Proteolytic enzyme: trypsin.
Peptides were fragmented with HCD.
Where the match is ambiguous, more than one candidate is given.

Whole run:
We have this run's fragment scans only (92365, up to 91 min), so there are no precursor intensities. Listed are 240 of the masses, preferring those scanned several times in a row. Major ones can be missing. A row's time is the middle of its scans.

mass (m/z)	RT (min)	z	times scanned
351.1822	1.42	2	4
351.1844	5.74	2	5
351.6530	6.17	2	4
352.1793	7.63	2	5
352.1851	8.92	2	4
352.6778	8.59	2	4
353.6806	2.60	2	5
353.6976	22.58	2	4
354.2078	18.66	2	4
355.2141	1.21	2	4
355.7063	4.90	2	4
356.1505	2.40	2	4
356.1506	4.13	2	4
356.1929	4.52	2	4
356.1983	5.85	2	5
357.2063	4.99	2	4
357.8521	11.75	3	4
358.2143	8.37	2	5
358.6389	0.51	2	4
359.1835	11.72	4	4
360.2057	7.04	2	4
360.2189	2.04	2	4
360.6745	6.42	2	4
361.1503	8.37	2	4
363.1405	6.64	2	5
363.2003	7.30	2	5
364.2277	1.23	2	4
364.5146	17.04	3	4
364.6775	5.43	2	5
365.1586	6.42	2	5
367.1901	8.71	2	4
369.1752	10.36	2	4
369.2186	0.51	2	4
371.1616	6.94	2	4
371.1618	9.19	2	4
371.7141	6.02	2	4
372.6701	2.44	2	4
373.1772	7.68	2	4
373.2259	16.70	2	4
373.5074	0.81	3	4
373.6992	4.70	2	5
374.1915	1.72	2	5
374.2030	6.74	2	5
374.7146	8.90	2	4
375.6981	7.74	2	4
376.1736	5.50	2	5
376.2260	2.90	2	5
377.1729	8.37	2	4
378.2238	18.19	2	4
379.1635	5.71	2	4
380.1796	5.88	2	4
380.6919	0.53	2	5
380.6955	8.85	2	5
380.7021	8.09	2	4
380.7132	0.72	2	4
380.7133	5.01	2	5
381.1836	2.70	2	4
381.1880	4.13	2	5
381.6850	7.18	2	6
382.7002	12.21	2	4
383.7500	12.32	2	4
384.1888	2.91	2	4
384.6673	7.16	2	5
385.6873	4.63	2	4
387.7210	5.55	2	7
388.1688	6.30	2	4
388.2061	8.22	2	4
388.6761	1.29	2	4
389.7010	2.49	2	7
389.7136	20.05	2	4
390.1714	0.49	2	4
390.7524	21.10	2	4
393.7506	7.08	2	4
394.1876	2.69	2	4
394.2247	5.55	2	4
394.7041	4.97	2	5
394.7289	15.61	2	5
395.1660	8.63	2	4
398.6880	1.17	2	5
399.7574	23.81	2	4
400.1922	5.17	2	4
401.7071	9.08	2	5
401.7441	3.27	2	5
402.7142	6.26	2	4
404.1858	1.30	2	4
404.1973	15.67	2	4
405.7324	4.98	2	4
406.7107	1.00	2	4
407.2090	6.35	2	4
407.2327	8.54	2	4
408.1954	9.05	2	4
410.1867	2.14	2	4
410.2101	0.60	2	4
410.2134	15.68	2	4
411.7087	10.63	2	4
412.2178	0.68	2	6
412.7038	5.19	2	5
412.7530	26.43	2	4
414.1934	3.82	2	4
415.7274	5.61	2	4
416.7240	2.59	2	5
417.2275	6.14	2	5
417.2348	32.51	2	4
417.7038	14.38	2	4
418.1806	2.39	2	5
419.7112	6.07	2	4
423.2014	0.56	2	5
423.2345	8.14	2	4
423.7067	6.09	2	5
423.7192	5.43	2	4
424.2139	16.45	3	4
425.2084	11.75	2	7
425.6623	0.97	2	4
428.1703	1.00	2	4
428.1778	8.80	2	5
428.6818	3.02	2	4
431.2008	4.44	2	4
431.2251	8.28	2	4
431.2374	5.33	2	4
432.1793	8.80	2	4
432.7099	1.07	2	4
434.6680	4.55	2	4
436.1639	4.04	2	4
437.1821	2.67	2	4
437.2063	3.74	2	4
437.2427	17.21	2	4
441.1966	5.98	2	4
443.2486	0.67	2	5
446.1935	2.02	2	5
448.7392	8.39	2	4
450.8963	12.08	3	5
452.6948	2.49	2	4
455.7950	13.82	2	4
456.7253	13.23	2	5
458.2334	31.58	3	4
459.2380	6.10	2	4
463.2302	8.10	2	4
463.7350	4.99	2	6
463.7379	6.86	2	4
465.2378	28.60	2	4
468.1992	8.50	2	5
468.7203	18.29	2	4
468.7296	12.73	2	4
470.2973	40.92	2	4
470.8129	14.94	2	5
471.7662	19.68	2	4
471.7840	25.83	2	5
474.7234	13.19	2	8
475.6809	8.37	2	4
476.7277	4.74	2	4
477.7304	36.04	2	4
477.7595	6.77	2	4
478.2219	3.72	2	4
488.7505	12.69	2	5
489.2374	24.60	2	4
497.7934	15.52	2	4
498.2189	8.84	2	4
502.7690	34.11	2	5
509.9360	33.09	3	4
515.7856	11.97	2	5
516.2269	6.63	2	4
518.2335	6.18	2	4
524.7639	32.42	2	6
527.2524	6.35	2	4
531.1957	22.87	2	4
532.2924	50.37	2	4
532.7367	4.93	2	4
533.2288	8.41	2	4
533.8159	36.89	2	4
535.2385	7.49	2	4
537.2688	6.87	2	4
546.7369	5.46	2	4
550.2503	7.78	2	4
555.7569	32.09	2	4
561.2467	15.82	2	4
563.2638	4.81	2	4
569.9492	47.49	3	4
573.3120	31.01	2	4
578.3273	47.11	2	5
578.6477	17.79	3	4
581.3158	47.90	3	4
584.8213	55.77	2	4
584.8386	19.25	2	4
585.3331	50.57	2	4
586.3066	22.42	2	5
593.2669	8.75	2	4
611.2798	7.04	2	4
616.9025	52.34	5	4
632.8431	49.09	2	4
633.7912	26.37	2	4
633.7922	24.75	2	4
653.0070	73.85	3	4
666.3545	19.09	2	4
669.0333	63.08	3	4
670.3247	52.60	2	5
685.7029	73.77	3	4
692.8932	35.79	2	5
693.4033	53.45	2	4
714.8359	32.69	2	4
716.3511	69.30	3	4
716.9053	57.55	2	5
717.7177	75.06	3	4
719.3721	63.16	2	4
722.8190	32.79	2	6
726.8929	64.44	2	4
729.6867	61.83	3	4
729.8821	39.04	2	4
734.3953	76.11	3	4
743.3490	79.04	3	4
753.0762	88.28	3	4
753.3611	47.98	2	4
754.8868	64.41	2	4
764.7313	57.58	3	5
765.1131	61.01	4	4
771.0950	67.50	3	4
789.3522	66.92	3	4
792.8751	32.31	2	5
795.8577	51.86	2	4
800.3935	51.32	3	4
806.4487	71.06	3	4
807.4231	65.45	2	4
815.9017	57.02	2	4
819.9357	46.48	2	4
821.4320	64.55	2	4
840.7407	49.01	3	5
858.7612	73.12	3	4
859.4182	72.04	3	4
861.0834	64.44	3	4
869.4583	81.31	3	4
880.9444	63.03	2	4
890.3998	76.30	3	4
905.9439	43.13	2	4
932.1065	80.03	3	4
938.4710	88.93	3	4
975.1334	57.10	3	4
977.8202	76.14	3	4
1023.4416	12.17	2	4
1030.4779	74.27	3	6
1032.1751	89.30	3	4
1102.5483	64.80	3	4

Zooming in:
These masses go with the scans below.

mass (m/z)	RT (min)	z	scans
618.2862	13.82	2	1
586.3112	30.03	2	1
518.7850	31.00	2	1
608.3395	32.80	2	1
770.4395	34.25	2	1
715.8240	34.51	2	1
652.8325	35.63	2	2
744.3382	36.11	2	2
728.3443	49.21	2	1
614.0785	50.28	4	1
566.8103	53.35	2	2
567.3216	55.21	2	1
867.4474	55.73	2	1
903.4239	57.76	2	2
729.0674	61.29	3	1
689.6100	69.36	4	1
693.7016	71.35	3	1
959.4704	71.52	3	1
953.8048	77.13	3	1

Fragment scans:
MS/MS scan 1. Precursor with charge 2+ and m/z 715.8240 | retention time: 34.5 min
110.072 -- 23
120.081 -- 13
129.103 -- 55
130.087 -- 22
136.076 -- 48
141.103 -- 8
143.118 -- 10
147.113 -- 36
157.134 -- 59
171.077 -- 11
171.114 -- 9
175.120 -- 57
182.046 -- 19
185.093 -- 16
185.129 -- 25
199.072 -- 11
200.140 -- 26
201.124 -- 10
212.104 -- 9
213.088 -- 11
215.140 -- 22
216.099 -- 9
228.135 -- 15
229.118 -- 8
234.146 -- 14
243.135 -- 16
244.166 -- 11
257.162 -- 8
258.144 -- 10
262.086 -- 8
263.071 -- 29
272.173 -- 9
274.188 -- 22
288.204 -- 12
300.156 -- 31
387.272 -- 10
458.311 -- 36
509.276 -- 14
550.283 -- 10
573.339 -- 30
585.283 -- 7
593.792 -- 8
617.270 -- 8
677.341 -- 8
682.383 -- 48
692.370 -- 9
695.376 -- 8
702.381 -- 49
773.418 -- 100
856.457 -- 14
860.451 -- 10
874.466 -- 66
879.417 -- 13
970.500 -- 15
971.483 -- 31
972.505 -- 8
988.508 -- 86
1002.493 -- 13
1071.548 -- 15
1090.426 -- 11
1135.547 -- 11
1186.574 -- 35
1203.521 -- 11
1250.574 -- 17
Possible sequences: no peptide assigned

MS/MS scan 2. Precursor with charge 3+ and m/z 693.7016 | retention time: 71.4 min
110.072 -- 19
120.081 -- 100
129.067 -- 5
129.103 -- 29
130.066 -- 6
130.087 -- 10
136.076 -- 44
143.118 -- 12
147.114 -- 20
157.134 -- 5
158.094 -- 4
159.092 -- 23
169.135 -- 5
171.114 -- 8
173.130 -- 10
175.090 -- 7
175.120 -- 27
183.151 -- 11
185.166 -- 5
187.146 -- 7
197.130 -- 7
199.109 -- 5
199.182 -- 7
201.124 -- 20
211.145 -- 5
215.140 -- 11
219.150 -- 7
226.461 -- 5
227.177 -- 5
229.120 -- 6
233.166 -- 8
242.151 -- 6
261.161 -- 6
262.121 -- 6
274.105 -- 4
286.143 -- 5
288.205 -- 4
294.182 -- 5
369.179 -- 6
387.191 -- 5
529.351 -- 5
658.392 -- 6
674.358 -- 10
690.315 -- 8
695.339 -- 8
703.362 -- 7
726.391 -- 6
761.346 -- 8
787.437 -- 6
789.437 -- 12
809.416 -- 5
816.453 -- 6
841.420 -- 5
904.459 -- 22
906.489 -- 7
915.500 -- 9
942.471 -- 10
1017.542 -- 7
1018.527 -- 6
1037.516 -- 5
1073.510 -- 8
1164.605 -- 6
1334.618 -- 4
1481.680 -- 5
Possible sequences:
* KLM[+15.9949]DLGLQFIDMEQIIR (99%)
Fragment annotation: y1 at 175.12, y2 at 288.21, y4 at 529.35, y5 at 658.39, y6 at 789.44, y7 at 904.46, y8 at 1017.54, y9 at 1164.61, b6 at 674.36, b7 at 787.44, b8 at 915.50, y1-NH3 at 158.09, int(DLG) at 286.14, imm F at 120.08

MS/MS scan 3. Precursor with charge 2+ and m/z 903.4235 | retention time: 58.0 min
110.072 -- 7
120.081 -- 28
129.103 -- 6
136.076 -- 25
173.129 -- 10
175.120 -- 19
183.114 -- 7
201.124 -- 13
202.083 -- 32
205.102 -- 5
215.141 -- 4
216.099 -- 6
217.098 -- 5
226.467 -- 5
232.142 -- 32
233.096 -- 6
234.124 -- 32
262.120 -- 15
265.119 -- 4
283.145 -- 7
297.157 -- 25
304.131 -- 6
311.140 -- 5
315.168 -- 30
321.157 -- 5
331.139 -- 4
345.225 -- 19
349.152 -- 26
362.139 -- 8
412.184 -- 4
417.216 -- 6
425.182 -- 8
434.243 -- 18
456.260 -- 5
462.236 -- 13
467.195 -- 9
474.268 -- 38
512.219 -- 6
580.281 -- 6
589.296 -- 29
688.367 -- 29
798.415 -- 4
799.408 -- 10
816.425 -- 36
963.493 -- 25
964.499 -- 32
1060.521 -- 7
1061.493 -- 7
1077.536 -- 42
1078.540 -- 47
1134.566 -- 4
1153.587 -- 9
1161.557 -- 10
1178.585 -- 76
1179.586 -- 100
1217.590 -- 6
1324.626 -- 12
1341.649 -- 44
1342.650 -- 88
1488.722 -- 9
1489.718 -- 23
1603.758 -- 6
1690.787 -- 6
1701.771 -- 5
Possible sequences:
* MANFYTNFQVDEIGR selected as M+1 (98%)
Fragment annotation: y1 at 175.12, y2 at 232.14, y3 at 345.23, y4 at 474.27, y5 at 589.30, y6 at 688.37, y7 at 816.43, y8 at 963.49, y9 at 1077.54, y10 at 1178.59, y11 at 1341.65, y12 at 1488.72, y4-H2O at 456.26, y7-H2O at 798.42, y10-NH3 at 1161.56, y11-NH3 at 1324.63, int(TN) at 216.10, int(NF-CO) at 234.12, int(NF) at 262.12, int(YT) at 265.12, int(FY-CO) at 283.15, int(FY) at 311.14, int(NFY) at 425.18, imm F at 120.08, imm Y at 136.08, y8 isotope at 964.50, y9 isotope at 1078.54, y10 isotope at 1179.59, y11 isotope at 1342.65, y12 isotope at 1489.72

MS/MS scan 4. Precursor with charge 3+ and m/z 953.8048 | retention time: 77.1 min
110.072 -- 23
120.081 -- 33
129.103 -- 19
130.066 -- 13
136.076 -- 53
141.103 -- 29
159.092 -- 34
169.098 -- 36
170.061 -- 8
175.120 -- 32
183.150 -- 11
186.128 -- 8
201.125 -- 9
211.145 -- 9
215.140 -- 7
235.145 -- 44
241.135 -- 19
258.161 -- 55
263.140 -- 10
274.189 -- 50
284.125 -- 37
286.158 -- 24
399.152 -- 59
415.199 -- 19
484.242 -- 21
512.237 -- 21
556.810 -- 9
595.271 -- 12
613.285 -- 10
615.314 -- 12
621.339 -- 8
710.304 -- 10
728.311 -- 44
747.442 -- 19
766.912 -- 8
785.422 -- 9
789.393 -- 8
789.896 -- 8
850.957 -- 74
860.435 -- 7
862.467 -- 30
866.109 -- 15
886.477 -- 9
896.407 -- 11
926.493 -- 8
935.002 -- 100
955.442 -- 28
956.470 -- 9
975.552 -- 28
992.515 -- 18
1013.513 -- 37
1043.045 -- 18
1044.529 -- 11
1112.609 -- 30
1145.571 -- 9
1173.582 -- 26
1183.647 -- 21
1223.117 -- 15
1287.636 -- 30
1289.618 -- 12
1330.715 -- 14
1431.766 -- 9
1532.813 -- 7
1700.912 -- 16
Possible sequences:
* WVEVGNSGMFRPEMLLPMGLPEDVR (90%)
Fragment annotation: y1 at 175.12, y2 at 274.19, y5 at 615.31, y7 at 785.42, y9 at 1013.51, y18^2+ at 1044.53, y21^2+ at 1173.58, y22^2+ at 1223.12, y23^2+ at 1287.64, b2 at 286.16, b3 at 415.20, a2 at 258.16, imm F at 120.08, imm W at 159.09

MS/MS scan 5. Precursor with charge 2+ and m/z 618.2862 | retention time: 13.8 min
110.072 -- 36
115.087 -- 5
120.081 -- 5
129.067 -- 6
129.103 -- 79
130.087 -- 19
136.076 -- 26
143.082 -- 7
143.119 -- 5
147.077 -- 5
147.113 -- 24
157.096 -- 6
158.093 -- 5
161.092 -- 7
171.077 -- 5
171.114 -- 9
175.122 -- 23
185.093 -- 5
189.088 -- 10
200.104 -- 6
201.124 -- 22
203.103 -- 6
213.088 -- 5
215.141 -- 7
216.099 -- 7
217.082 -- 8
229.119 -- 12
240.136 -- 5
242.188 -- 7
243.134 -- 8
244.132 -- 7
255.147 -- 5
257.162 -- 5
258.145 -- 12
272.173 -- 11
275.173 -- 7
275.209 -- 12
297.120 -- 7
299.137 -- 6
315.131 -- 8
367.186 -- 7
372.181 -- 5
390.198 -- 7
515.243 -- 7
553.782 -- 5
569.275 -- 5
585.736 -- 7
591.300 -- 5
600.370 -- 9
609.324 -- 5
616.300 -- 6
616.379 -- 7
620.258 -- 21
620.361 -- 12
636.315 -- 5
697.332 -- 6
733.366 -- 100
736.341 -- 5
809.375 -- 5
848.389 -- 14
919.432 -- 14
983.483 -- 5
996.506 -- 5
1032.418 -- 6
Possible sequences:
* TSQADPSYNPR (99%)
Fragment annotation: y1 at 175.12, y2 at 272.17, y5 at 636.32, y6 at 733.37, y6^2+ at 367.19, y7 at 848.39, y8 at 919.43, b2 at 189.09, y1-NH3 at 158.09, y2-NH3 at 255.15, y9-H2O^2+ at 515.24, b2-H2O at 171.08, b3-H2O at 299.14, a2 at 161.09, int(QAD) at 315.13, imm Y at 136.08

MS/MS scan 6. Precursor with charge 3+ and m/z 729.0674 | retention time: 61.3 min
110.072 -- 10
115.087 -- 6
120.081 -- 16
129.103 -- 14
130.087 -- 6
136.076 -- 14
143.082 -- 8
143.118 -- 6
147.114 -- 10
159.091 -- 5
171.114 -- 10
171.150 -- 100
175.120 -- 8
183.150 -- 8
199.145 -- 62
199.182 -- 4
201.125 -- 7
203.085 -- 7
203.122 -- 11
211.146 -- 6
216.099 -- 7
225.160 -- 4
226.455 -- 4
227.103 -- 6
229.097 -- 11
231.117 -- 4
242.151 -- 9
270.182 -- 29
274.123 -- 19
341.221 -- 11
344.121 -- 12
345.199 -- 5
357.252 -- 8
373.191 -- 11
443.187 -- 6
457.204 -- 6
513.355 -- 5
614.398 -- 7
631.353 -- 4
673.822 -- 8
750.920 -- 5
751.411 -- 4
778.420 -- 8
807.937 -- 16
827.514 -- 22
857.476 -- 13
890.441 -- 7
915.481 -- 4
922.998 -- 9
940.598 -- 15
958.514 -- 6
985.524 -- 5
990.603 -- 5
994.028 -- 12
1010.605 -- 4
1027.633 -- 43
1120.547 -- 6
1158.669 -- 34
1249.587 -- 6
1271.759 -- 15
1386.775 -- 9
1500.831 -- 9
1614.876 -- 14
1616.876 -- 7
Possible sequences:
* VVAAMVNNDLMSLVNTRPLK (99%)
Fragment annotation: y1 at 147.11, y3 at 357.25, y4 at 513.36, y5 at 614.40, y7 at 827.51, y8 at 940.60, y9 at 1027.63, y10 at 1158.67, y11 at 1271.76, y12 at 1386.78, y13 at 1500.83, y13^2+ at 750.92, y14 at 1614.88, y14^2+ at 807.94, y15^2+ at 857.48, y16^2+ at 923.00, y17^2+ at 958.51, y18^2+ at 994.03, b2 at 199.15, b3 at 270.18, b4 at 341.22, y1-H2O at 129.10, y1-NH3 at 130.09, y9-NH3 at 1010.61, y18-NH3^2+ at 985.52, a2 at 171.15, int(AA-CO) at 115.09, int(AA) at 143.08, int(VA-CO) at 143.12, int(VA) at 171.11, int(PL-CO) at 183.15, int(SL) at 201.13, int(AM) at 203.09, int(MV-CO) at 203.12, int(PL) at 211.15, int(NT) at 216.10, int(MV) at 231.12, int(VAA) at 242.15, int(AAM) at 274.12, int(NND) at 344.12, int(VAAM) at 373.19, int(NNDL) at 457.20

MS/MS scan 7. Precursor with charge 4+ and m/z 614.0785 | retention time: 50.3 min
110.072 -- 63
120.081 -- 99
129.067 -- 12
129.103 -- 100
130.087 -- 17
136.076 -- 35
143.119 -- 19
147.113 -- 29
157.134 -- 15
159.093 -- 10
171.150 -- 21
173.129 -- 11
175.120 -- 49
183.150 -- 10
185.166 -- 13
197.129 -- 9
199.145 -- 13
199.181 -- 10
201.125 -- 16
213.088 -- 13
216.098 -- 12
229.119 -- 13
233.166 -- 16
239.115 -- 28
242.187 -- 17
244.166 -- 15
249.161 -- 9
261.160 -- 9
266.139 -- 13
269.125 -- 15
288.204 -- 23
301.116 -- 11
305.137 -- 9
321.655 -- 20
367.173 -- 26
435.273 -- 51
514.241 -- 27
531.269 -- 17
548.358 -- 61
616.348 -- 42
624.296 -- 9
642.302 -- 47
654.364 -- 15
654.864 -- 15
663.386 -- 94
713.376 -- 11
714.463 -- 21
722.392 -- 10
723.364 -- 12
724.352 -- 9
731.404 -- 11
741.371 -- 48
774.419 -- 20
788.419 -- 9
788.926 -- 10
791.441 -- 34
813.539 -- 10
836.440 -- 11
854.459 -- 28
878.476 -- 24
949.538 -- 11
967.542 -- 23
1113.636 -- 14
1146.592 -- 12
Possible sequences:
* HTQFQVILKPDPGNSQDLFIR (99%)
Fragment annotation: y1 at 175.12, y2 at 288.20, y3 at 435.27, y4 at 548.36, y5 at 663.39, y6 at 791.44, y7 at 878.48, y10 at 1146.59, b2 at 239.12, b3 at 367.17, b4 at 514.24, b5 at 642.30, b5^2+ at 321.66, b6 at 741.37, b7 at 854.46, b8 at 967.54, b11^2+ at 654.36, b13^2+ at 731.40, b14^2+ at 788.42, y6-NH3 at 774.42, b5-H2O at 624.30, b6-H2O at 723.36, b7-H2O at 836.44, b8-H2O at 949.54, b13-H2O^2+ at 722.39, a6 at 713.38, int(DL-CO) at 201.13, int(PD) at 213.09, int(SQ) at 216.10, int(DL) at 229.12, int(LF-CO) at 233.17, int(LK) at 242.19, int(LF) at 261.16, int(PGN) at 269.13, imm H at 110.07, imm F at 120.08, b11^2+ isotope at 654.86, b14^2+ isotope at 788.93

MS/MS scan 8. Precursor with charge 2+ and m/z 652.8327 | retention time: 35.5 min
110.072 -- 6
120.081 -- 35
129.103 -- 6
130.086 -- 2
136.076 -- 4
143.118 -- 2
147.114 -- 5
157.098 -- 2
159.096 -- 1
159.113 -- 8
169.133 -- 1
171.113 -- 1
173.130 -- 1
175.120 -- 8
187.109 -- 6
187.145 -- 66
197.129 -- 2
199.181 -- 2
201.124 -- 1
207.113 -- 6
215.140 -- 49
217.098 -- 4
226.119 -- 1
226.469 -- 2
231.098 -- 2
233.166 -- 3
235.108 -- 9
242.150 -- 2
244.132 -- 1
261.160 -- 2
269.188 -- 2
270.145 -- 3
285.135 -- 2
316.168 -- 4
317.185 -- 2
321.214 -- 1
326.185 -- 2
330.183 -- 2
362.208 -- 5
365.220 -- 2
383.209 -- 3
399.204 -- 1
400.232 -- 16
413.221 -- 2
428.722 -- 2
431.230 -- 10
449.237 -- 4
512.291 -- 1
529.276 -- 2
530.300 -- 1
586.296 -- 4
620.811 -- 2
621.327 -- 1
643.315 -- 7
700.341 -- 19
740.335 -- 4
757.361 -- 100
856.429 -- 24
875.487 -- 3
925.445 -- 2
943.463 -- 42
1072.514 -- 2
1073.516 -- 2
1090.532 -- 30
Possible sequences:
* TLFSVGGGGEGPAR (99%)
Fragment annotation: y1 at 175.12, y4 at 400.23, y5 at 529.28, y6 at 586.30, y7 at 643.32, y8 at 700.34, y9 at 757.36, y10 at 856.43, y10^2+ at 428.72, y11 at 943.46, y12 at 1090.53, b2 at 215.14, b3 at 362.21, b4 at 449.24, y3-NH3 at 326.19, y4-NH3 at 383.21, y9-NH3 at 740.34, y11-H2O at 925.45, y12-H2O at 1072.51, b2-H2O at 197.13, b4-H2O at 431.23, b5-H2O at 530.30, a2 at 187.15, int(VG-CO) at 129.10, int(VG) at 157.10, int(SV-CO) at 159.11, int(SV) at 187.11, int(FS-CO) at 207.11, int(FS-H2O) at 217.10, int(GPA) at 226.12, int(LF-CO) at 233.17, int(FS) at 235.11, int(SVG) at 244.13, int(LF) at 261.16, imm F at 120.08, y12-H2O isotope at 1073.52

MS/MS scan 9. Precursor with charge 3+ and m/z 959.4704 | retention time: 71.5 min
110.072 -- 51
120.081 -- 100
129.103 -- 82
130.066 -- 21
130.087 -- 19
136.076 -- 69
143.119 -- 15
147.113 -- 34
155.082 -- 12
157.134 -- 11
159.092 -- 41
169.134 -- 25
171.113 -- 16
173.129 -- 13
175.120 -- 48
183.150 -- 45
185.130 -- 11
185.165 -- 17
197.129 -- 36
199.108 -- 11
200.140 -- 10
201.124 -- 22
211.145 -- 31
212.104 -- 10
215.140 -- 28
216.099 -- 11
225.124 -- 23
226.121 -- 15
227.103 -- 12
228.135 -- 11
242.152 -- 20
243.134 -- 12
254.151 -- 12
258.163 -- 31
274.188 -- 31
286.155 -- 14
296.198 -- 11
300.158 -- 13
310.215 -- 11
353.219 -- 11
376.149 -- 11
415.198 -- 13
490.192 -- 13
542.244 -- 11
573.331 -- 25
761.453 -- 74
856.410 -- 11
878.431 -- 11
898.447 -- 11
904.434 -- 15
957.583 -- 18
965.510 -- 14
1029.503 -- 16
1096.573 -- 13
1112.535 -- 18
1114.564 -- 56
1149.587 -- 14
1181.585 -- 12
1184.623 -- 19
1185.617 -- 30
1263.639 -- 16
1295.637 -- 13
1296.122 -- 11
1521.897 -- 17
Possible sequences:
* WVEVGNSGMFRPEMLLPM[+15.9949]GLPEDVR selected as M+1 (60%)
Fragment annotation: y1 at 175.12, y2 at 274.19, y9 at 1029.50, y21^2+ at 1181.59, y23^2+ at 1295.64, b2 at 286.16, b3 at 415.20, y9-CH4SO at 965.51, y23-CH4SO^2+ at 1263.64, a2 at 258.16, imm F at 120.08, imm W at 159.09

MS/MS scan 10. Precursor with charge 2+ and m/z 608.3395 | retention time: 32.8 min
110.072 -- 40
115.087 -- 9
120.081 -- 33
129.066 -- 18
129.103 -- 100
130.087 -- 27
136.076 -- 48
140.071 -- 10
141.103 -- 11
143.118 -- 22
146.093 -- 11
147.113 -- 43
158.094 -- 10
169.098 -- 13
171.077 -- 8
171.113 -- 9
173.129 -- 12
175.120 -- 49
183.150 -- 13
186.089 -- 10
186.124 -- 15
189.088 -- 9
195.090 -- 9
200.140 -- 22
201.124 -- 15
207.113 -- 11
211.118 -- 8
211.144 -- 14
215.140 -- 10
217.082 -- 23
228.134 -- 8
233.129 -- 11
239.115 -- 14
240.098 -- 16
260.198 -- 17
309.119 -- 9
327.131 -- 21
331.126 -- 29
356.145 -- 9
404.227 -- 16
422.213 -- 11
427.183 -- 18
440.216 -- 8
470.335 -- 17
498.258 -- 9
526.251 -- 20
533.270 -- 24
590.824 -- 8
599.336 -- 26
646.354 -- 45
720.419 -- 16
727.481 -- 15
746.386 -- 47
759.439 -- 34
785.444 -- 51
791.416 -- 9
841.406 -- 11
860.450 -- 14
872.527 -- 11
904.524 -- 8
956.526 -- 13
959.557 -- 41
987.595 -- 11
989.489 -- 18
Possible sequences:
* QQSLLLESAAR (99%)
Fragment annotation: y1 at 175.12, y4 at 404.23, y5 at 533.27, y6 at 646.35, y7 at 759.44, y8 at 872.53, y9 at 959.56, y1-NH3 at 158.09, b2-H2O at 239.12, b2-NH3 at 240.10, b3-NH3 at 327.13, b4-NH3 at 440.22, precursor-H2O^2+ at 599.34

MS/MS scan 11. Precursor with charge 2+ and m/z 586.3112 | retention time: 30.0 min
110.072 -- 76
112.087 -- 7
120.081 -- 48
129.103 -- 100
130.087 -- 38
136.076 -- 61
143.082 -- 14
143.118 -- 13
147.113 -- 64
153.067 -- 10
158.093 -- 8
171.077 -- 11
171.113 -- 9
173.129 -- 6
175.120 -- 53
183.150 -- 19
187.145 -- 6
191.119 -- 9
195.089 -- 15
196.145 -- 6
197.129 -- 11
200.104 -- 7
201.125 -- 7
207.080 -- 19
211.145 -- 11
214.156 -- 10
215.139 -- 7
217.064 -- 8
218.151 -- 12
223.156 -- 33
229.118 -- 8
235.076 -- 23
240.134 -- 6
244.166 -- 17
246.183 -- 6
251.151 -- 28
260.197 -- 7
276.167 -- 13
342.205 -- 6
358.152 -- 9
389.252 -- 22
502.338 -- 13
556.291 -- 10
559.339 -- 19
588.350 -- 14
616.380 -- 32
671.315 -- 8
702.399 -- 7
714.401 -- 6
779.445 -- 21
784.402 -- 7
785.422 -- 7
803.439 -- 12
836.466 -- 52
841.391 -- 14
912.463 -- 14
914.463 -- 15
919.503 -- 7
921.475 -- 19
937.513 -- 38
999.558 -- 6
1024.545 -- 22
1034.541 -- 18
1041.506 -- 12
Possible sequences:
* HLSSMGLDLAK (99%)
Fragment annotation: y1 at 147.11, y2 at 218.15, y9 at 921.48, b2 at 251.15, b8 at 841.39, y1-H2O at 129.10, y1-NH3 at 130.09, y2-NH3 at 201.13, a2 at 223.16, int(LDL) at 342.21, imm H at 110.07

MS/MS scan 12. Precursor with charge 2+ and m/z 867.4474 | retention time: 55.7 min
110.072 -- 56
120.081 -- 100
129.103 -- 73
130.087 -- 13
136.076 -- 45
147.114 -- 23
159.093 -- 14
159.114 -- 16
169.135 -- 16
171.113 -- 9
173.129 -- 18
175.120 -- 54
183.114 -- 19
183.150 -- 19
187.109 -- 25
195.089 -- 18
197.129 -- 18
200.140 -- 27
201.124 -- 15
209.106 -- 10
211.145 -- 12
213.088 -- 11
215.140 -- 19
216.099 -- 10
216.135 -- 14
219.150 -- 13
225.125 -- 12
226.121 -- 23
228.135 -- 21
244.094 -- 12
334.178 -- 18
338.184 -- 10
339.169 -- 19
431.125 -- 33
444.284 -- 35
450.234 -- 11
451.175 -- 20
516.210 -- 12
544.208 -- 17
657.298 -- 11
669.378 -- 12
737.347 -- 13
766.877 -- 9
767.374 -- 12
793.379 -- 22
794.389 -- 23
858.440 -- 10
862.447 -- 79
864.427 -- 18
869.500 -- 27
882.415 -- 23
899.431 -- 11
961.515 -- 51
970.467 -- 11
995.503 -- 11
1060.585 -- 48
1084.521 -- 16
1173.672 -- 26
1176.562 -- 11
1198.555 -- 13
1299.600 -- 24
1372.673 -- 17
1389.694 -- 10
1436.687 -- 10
Possible sequences:
* QGDM[+15.9949]LLVVPEGYAAVR (90%)
Fragment annotation: y1 at 175.12, y8 at 862.45, y9 at 961.52, y10 at 1060.59, y11 at 1173.67, b4-NH3 at 431.13, b5-NH3 at 544.21, b6-NH3 at 657.30, precursor-H2O^2+ at 858.44, imm Y at 136.08

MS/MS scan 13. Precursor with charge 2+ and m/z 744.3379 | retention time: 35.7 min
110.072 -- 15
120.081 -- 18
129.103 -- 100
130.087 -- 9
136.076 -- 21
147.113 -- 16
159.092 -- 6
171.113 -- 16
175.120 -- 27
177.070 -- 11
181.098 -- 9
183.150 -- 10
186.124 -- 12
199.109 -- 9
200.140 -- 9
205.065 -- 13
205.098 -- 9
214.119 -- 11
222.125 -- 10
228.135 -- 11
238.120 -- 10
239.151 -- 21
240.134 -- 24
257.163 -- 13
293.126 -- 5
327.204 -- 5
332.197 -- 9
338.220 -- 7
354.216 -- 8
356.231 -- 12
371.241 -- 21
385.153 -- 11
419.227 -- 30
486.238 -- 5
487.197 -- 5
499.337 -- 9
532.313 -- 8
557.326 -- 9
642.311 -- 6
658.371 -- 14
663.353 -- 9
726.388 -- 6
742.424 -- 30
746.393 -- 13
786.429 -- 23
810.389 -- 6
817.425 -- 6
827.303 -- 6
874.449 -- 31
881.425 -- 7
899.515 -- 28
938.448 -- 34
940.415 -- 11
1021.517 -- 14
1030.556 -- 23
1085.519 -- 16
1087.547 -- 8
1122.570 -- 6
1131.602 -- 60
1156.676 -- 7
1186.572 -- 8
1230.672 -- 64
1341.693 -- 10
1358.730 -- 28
Possible sequences:
* M[+15.9949]GPTFGAM[+15.9949]MISGQK (95%)
Fragment annotation: y1 at 147.11, y3 at 332.20, y4 at 419.23, y5 at 532.31, y6 at 663.35, y7 at 810.39, y8 at 881.43, y9 at 938.45, y10 at 1085.52, y11 at 1186.57, y12^2+ at 642.31, b2 at 205.07, y1-H2O at 129.10, y1-NH3 at 130.09, y2-H2O at 257.16, y7-CH4SO at 746.39, y8-CH4SO at 817.43, y9-CH4SO at 874.45, y10-CH4SO at 1021.52, y11-CH4SO at 1122.57, b3-CH4SO at 238.12, b4-H2O at 385.15, b5-CH4SO at 486.24, a2 at 177.07, imm F at 120.08

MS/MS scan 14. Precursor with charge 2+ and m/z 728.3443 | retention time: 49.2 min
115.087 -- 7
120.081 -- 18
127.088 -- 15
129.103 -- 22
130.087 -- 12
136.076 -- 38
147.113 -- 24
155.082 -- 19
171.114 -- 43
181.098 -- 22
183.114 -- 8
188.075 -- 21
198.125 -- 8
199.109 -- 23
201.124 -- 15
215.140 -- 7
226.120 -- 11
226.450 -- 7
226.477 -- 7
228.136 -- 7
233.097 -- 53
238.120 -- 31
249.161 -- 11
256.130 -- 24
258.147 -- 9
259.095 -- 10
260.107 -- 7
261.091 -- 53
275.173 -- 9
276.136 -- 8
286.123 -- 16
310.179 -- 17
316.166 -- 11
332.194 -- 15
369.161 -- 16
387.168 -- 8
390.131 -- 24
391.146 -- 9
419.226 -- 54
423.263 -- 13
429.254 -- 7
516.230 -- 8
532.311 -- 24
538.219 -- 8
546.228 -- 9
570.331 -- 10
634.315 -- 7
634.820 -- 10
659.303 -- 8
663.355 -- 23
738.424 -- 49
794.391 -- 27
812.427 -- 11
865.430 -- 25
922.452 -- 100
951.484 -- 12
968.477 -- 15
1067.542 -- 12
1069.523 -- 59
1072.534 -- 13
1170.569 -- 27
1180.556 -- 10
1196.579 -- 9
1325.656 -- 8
Relative to scan 13, this peptide measures about 31.99 Da lighter. Shared peaks include that scan's y1, y3, y4, y5 and y6.
Possible sequences:
* MGPTFGAMMISGQK (99%)
Fragment annotation: y1 at 147.11, y2 at 275.17, y3 at 332.19, y4 at 419.23, y5 at 532.31, y6 at 663.36, y7 at 794.39, y8 at 865.43, y9 at 922.45, y10 at 1069.52, y11 at 1170.57, y12^2+ at 634.32, b3 at 286.12, b4 at 387.17, y1-H2O at 129.10, y1-NH3 at 130.09, y2-NH3 at 258.15, b4-H2O at 369.16, b5-H2O at 516.23, int(GPT-H2O) at 238.12, int(GPT) at 256.13, int(GAM) at 260.11, int(FGA) at 276.14, int(GAMM) at 391.15, imm F at 120.08, y12^2+ isotope at 634.82

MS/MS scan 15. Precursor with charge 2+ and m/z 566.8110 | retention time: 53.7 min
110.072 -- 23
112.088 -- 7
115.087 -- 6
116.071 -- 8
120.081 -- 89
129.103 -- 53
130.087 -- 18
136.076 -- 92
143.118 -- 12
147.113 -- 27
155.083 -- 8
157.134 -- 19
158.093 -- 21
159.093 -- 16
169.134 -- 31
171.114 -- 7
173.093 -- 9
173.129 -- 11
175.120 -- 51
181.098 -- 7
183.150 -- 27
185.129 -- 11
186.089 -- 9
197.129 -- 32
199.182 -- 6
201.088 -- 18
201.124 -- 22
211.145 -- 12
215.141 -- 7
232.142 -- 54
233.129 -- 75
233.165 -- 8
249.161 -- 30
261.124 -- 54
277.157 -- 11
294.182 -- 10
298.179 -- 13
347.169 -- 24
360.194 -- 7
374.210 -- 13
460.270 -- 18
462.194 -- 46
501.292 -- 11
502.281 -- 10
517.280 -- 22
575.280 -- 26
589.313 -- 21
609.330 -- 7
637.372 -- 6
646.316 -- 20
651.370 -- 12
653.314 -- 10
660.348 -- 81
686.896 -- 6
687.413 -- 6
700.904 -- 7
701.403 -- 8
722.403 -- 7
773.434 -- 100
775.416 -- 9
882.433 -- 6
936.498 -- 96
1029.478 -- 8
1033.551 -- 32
Possible sequences:
* VPYLAEWVR (99%)
Fragment annotation: y1 at 175.12, y3 at 460.27, y4 at 589.31, y5 at 660.35, y6 at 773.43, y7 at 936.50, y8 at 1033.55, y8^2+ at 517.28, b2 at 197.13, b3 at 360.19, y1-NH3 at 158.09, a2 at 169.13, int(LA-CO) at 157.13, int(AE-CO) at 173.09, int(LA) at 185.13, int(AE) at 201.09, int(PY-CO) at 233.13, int(YL-CO) at 249.16, int(PY) at 261.12, int(YL) at 277.16, int(PYL) at 374.21, imm R-NH3 at 112.09, imm Y at 136.08, imm W at 159.09

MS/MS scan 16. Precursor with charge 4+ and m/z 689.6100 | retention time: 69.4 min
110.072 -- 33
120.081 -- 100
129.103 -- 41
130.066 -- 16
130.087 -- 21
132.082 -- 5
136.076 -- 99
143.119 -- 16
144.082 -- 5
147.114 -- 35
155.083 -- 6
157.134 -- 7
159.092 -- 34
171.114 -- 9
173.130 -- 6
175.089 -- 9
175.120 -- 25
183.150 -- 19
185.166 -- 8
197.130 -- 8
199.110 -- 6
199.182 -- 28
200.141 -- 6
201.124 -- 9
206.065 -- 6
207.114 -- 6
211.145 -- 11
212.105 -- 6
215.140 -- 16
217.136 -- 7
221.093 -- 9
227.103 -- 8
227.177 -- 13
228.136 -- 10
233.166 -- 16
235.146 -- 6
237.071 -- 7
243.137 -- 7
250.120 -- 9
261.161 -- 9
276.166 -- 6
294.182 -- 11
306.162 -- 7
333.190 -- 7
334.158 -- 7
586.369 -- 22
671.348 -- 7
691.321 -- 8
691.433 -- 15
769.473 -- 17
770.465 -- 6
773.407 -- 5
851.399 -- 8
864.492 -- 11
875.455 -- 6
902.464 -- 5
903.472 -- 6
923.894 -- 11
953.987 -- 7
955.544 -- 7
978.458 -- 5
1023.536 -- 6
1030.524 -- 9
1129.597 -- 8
Possible sequences:
* YGLNYVYVWHAITGYWGGVRPGVK (60%)
Fragment annotation: y1 at 147.11, y8 at 769.47, y9 at 955.54, y18^2+ at 1023.54, b2 at 221.09, y1-H2O at 129.10, y1-NH3 at 130.09, imm H at 110.07, imm Y at 136.08, imm W at 159.09

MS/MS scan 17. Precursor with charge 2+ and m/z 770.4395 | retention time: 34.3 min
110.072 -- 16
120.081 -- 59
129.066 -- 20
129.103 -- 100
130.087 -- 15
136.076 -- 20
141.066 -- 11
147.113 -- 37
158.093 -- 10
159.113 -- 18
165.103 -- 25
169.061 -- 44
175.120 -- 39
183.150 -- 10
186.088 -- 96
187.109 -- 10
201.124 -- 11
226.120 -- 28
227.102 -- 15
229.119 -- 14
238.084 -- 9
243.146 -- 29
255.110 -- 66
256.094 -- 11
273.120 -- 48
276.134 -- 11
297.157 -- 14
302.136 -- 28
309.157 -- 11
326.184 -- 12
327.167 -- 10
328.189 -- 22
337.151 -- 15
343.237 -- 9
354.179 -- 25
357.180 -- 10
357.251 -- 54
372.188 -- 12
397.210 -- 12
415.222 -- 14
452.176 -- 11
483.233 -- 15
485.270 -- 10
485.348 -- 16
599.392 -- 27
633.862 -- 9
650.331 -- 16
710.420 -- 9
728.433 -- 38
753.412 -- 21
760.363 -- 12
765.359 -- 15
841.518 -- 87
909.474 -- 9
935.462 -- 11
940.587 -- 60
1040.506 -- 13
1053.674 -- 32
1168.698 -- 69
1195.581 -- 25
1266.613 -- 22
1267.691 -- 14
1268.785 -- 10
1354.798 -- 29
Possible sequences:
* GQSVDLVLENKPLK (99%)
Fragment annotation: y1 at 147.11, y3 at 357.25, y4 at 485.35, y5 at 599.39, y6 at 728.43, y7 at 841.52, y8 at 940.59, y9 at 1053.67, y10 at 1168.70, y12 at 1354.80, b2 at 186.09, b3 at 273.12, b4 at 372.19, y1-H2O at 129.10, y1-NH3 at 130.09, y6-H2O at 710.42, b2-NH3 at 169.06, b3-H2O at 255.11, b3-NH3 at 256.09, b4-H2O at 354.18, a2 at 158.09, int(SV-CO) at 159.11, int(SV) at 187.11, int(DL-CO) at 201.12, int(DL) at 229.12, int(NK) at 243.15, int(SVD) at 302.14, int(VDL) at 328.19, int(LEN) at 357.18, int(SVDL) at 415.22, int(LENK) at 485.27

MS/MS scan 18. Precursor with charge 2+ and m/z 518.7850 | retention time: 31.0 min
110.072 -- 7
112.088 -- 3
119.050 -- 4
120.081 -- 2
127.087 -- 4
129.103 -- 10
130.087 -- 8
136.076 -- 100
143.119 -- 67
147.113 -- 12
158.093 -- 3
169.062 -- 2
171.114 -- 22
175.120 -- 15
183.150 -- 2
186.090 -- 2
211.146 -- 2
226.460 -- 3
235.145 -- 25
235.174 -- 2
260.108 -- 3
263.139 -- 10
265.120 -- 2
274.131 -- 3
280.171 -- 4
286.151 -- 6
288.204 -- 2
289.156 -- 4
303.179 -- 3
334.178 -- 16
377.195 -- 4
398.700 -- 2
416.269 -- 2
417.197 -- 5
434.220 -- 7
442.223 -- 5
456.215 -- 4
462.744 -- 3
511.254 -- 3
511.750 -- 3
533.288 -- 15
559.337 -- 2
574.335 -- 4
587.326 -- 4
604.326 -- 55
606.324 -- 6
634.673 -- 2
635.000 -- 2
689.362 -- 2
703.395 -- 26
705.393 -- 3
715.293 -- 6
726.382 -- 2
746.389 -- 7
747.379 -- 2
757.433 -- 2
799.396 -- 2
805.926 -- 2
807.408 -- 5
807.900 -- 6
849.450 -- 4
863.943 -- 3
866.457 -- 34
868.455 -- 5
Possible sequences:
* AVYVAVMQR (99%)
Fragment annotation: y1 at 175.12, y2 at 303.18, y3 at 434.22, y4 at 533.29, y5 at 604.33, y6 at 703.40, y7 at 866.46, b2 at 171.11, b3 at 334.18, y1-NH3 at 158.09, y2-NH3 at 286.15, y3-NH3 at 417.20, a2 at 143.12, int(VY-CO) at 235.15, int(MQ) at 260.11, int(VY) at 263.14, imm R-NH3 at 112.09, imm Y at 136.08

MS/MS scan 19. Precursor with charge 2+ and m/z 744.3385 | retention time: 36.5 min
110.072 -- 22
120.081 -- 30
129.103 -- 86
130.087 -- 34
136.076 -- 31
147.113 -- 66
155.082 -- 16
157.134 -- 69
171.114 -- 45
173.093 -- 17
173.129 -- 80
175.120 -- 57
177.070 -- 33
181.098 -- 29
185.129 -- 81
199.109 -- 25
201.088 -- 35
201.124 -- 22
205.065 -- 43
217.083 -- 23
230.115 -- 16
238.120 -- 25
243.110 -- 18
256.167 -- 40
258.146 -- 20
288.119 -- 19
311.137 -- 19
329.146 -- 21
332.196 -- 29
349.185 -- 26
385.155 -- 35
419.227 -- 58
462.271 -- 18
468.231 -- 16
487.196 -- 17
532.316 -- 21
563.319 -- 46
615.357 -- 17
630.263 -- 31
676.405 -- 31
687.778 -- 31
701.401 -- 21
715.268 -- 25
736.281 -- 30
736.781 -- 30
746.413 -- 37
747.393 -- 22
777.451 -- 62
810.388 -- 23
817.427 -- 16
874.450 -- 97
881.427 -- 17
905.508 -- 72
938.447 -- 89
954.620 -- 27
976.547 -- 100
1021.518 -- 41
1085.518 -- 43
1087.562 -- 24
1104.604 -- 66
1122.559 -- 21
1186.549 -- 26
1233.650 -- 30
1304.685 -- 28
Same precursor as scan 13. A modification may sit on another residue here, which would move the fragments between the two sites. Recurring here: that scan's y1, y3, y4, y5, y7, y8, y9 and y10.
Possible sequences:
* M[+15.9949]GPTFGAMM[+15.9949]ISGQK (55%)
* M[+15.9949]GPTFGAM[+15.9949]MISGQK (45%)
The peaks do not settle the modification site.
Fragment annotation (best match): y1 at 147.11, y3 at 332.20, y4 at 419.23, y5 at 532.32, y7 at 810.39, y8 at 881.43, y9 at 938.45, y10 at 1085.52, b2 at 205.07, y1-H2O at 129.10, y1-NH3 at 130.09, y2-NH3 at 258.15, y8-CH4SO at 817.43, y9-CH4SO at 874.45, y10-CH4SO at 1021.52, y11-CH4SO at 1122.56, b3-CH4SO at 238.12, b4-H2O at 385.16, a2 at 177.07, imm F at 120.08
Probably mixed in: ALAEQAQTLTLSSR [z=2] - y1 at 175.12, b2 at 185.13, b3 at 256.17, y3 at 349.19, y4 at 462.27, y5 at 563.32, y6 at 676.41, y7 at 777.45, y8 at 905.51, y9 at 976.55, y10 at 1104.60, y11 at 1233.65, y12 at 1304.69

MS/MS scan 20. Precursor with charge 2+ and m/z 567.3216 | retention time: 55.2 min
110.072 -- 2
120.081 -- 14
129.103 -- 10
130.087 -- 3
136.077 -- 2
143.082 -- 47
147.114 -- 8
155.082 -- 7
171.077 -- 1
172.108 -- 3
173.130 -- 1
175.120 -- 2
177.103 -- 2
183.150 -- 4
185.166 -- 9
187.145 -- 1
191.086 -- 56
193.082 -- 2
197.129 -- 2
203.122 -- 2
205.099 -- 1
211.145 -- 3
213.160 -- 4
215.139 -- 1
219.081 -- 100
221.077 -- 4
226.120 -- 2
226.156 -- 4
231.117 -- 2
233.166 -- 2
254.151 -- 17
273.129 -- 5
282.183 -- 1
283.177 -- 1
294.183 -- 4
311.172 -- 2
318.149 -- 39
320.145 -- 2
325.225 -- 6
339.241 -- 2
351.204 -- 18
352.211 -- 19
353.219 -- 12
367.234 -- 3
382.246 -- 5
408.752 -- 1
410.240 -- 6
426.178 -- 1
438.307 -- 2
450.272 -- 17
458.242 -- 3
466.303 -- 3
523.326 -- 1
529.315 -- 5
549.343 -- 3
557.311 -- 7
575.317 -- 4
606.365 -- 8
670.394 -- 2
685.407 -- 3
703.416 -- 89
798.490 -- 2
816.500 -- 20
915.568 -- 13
Possible sequences: no confident match

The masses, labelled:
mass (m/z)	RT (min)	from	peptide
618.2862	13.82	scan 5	TSQADPSYNPR
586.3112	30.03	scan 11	HLSSMGLDLAK
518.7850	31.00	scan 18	AVYVAVMQR
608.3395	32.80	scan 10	QQSLLLESAAR
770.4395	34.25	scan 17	GQSVDLVLENKPLK
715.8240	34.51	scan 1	no label
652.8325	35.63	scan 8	TLFSVGGGGEGPAR
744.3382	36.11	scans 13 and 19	M[+15.9949]GPTFGAM[+15.9949]MISGQK
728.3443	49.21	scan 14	MGPTFGAMMISGQK
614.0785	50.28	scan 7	HTQFQVILKPDPGNSQDLFIR
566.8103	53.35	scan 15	VPYLAEWVR
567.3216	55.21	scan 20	no label
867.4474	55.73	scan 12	QGDM[+15.9949]LLVVPEGYAAVR
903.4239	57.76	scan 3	MANFYTNFQVDEIGR selected as M+1
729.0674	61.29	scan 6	VVAAMVNNDLMSLVNTRPLK
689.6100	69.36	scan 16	YGLNYVYVWHAITGYWGGVRPGVK (uncertain)
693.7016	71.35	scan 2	KLM[+15.9949]DLGLQFIDMEQIIR
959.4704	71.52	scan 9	WVEVGNSGMFRPEMLLPM[+15.9949]GLPEDVR selected as M+1 (uncertain)
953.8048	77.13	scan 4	WVEVGNSGMFRPEMLLPMGLPEDVR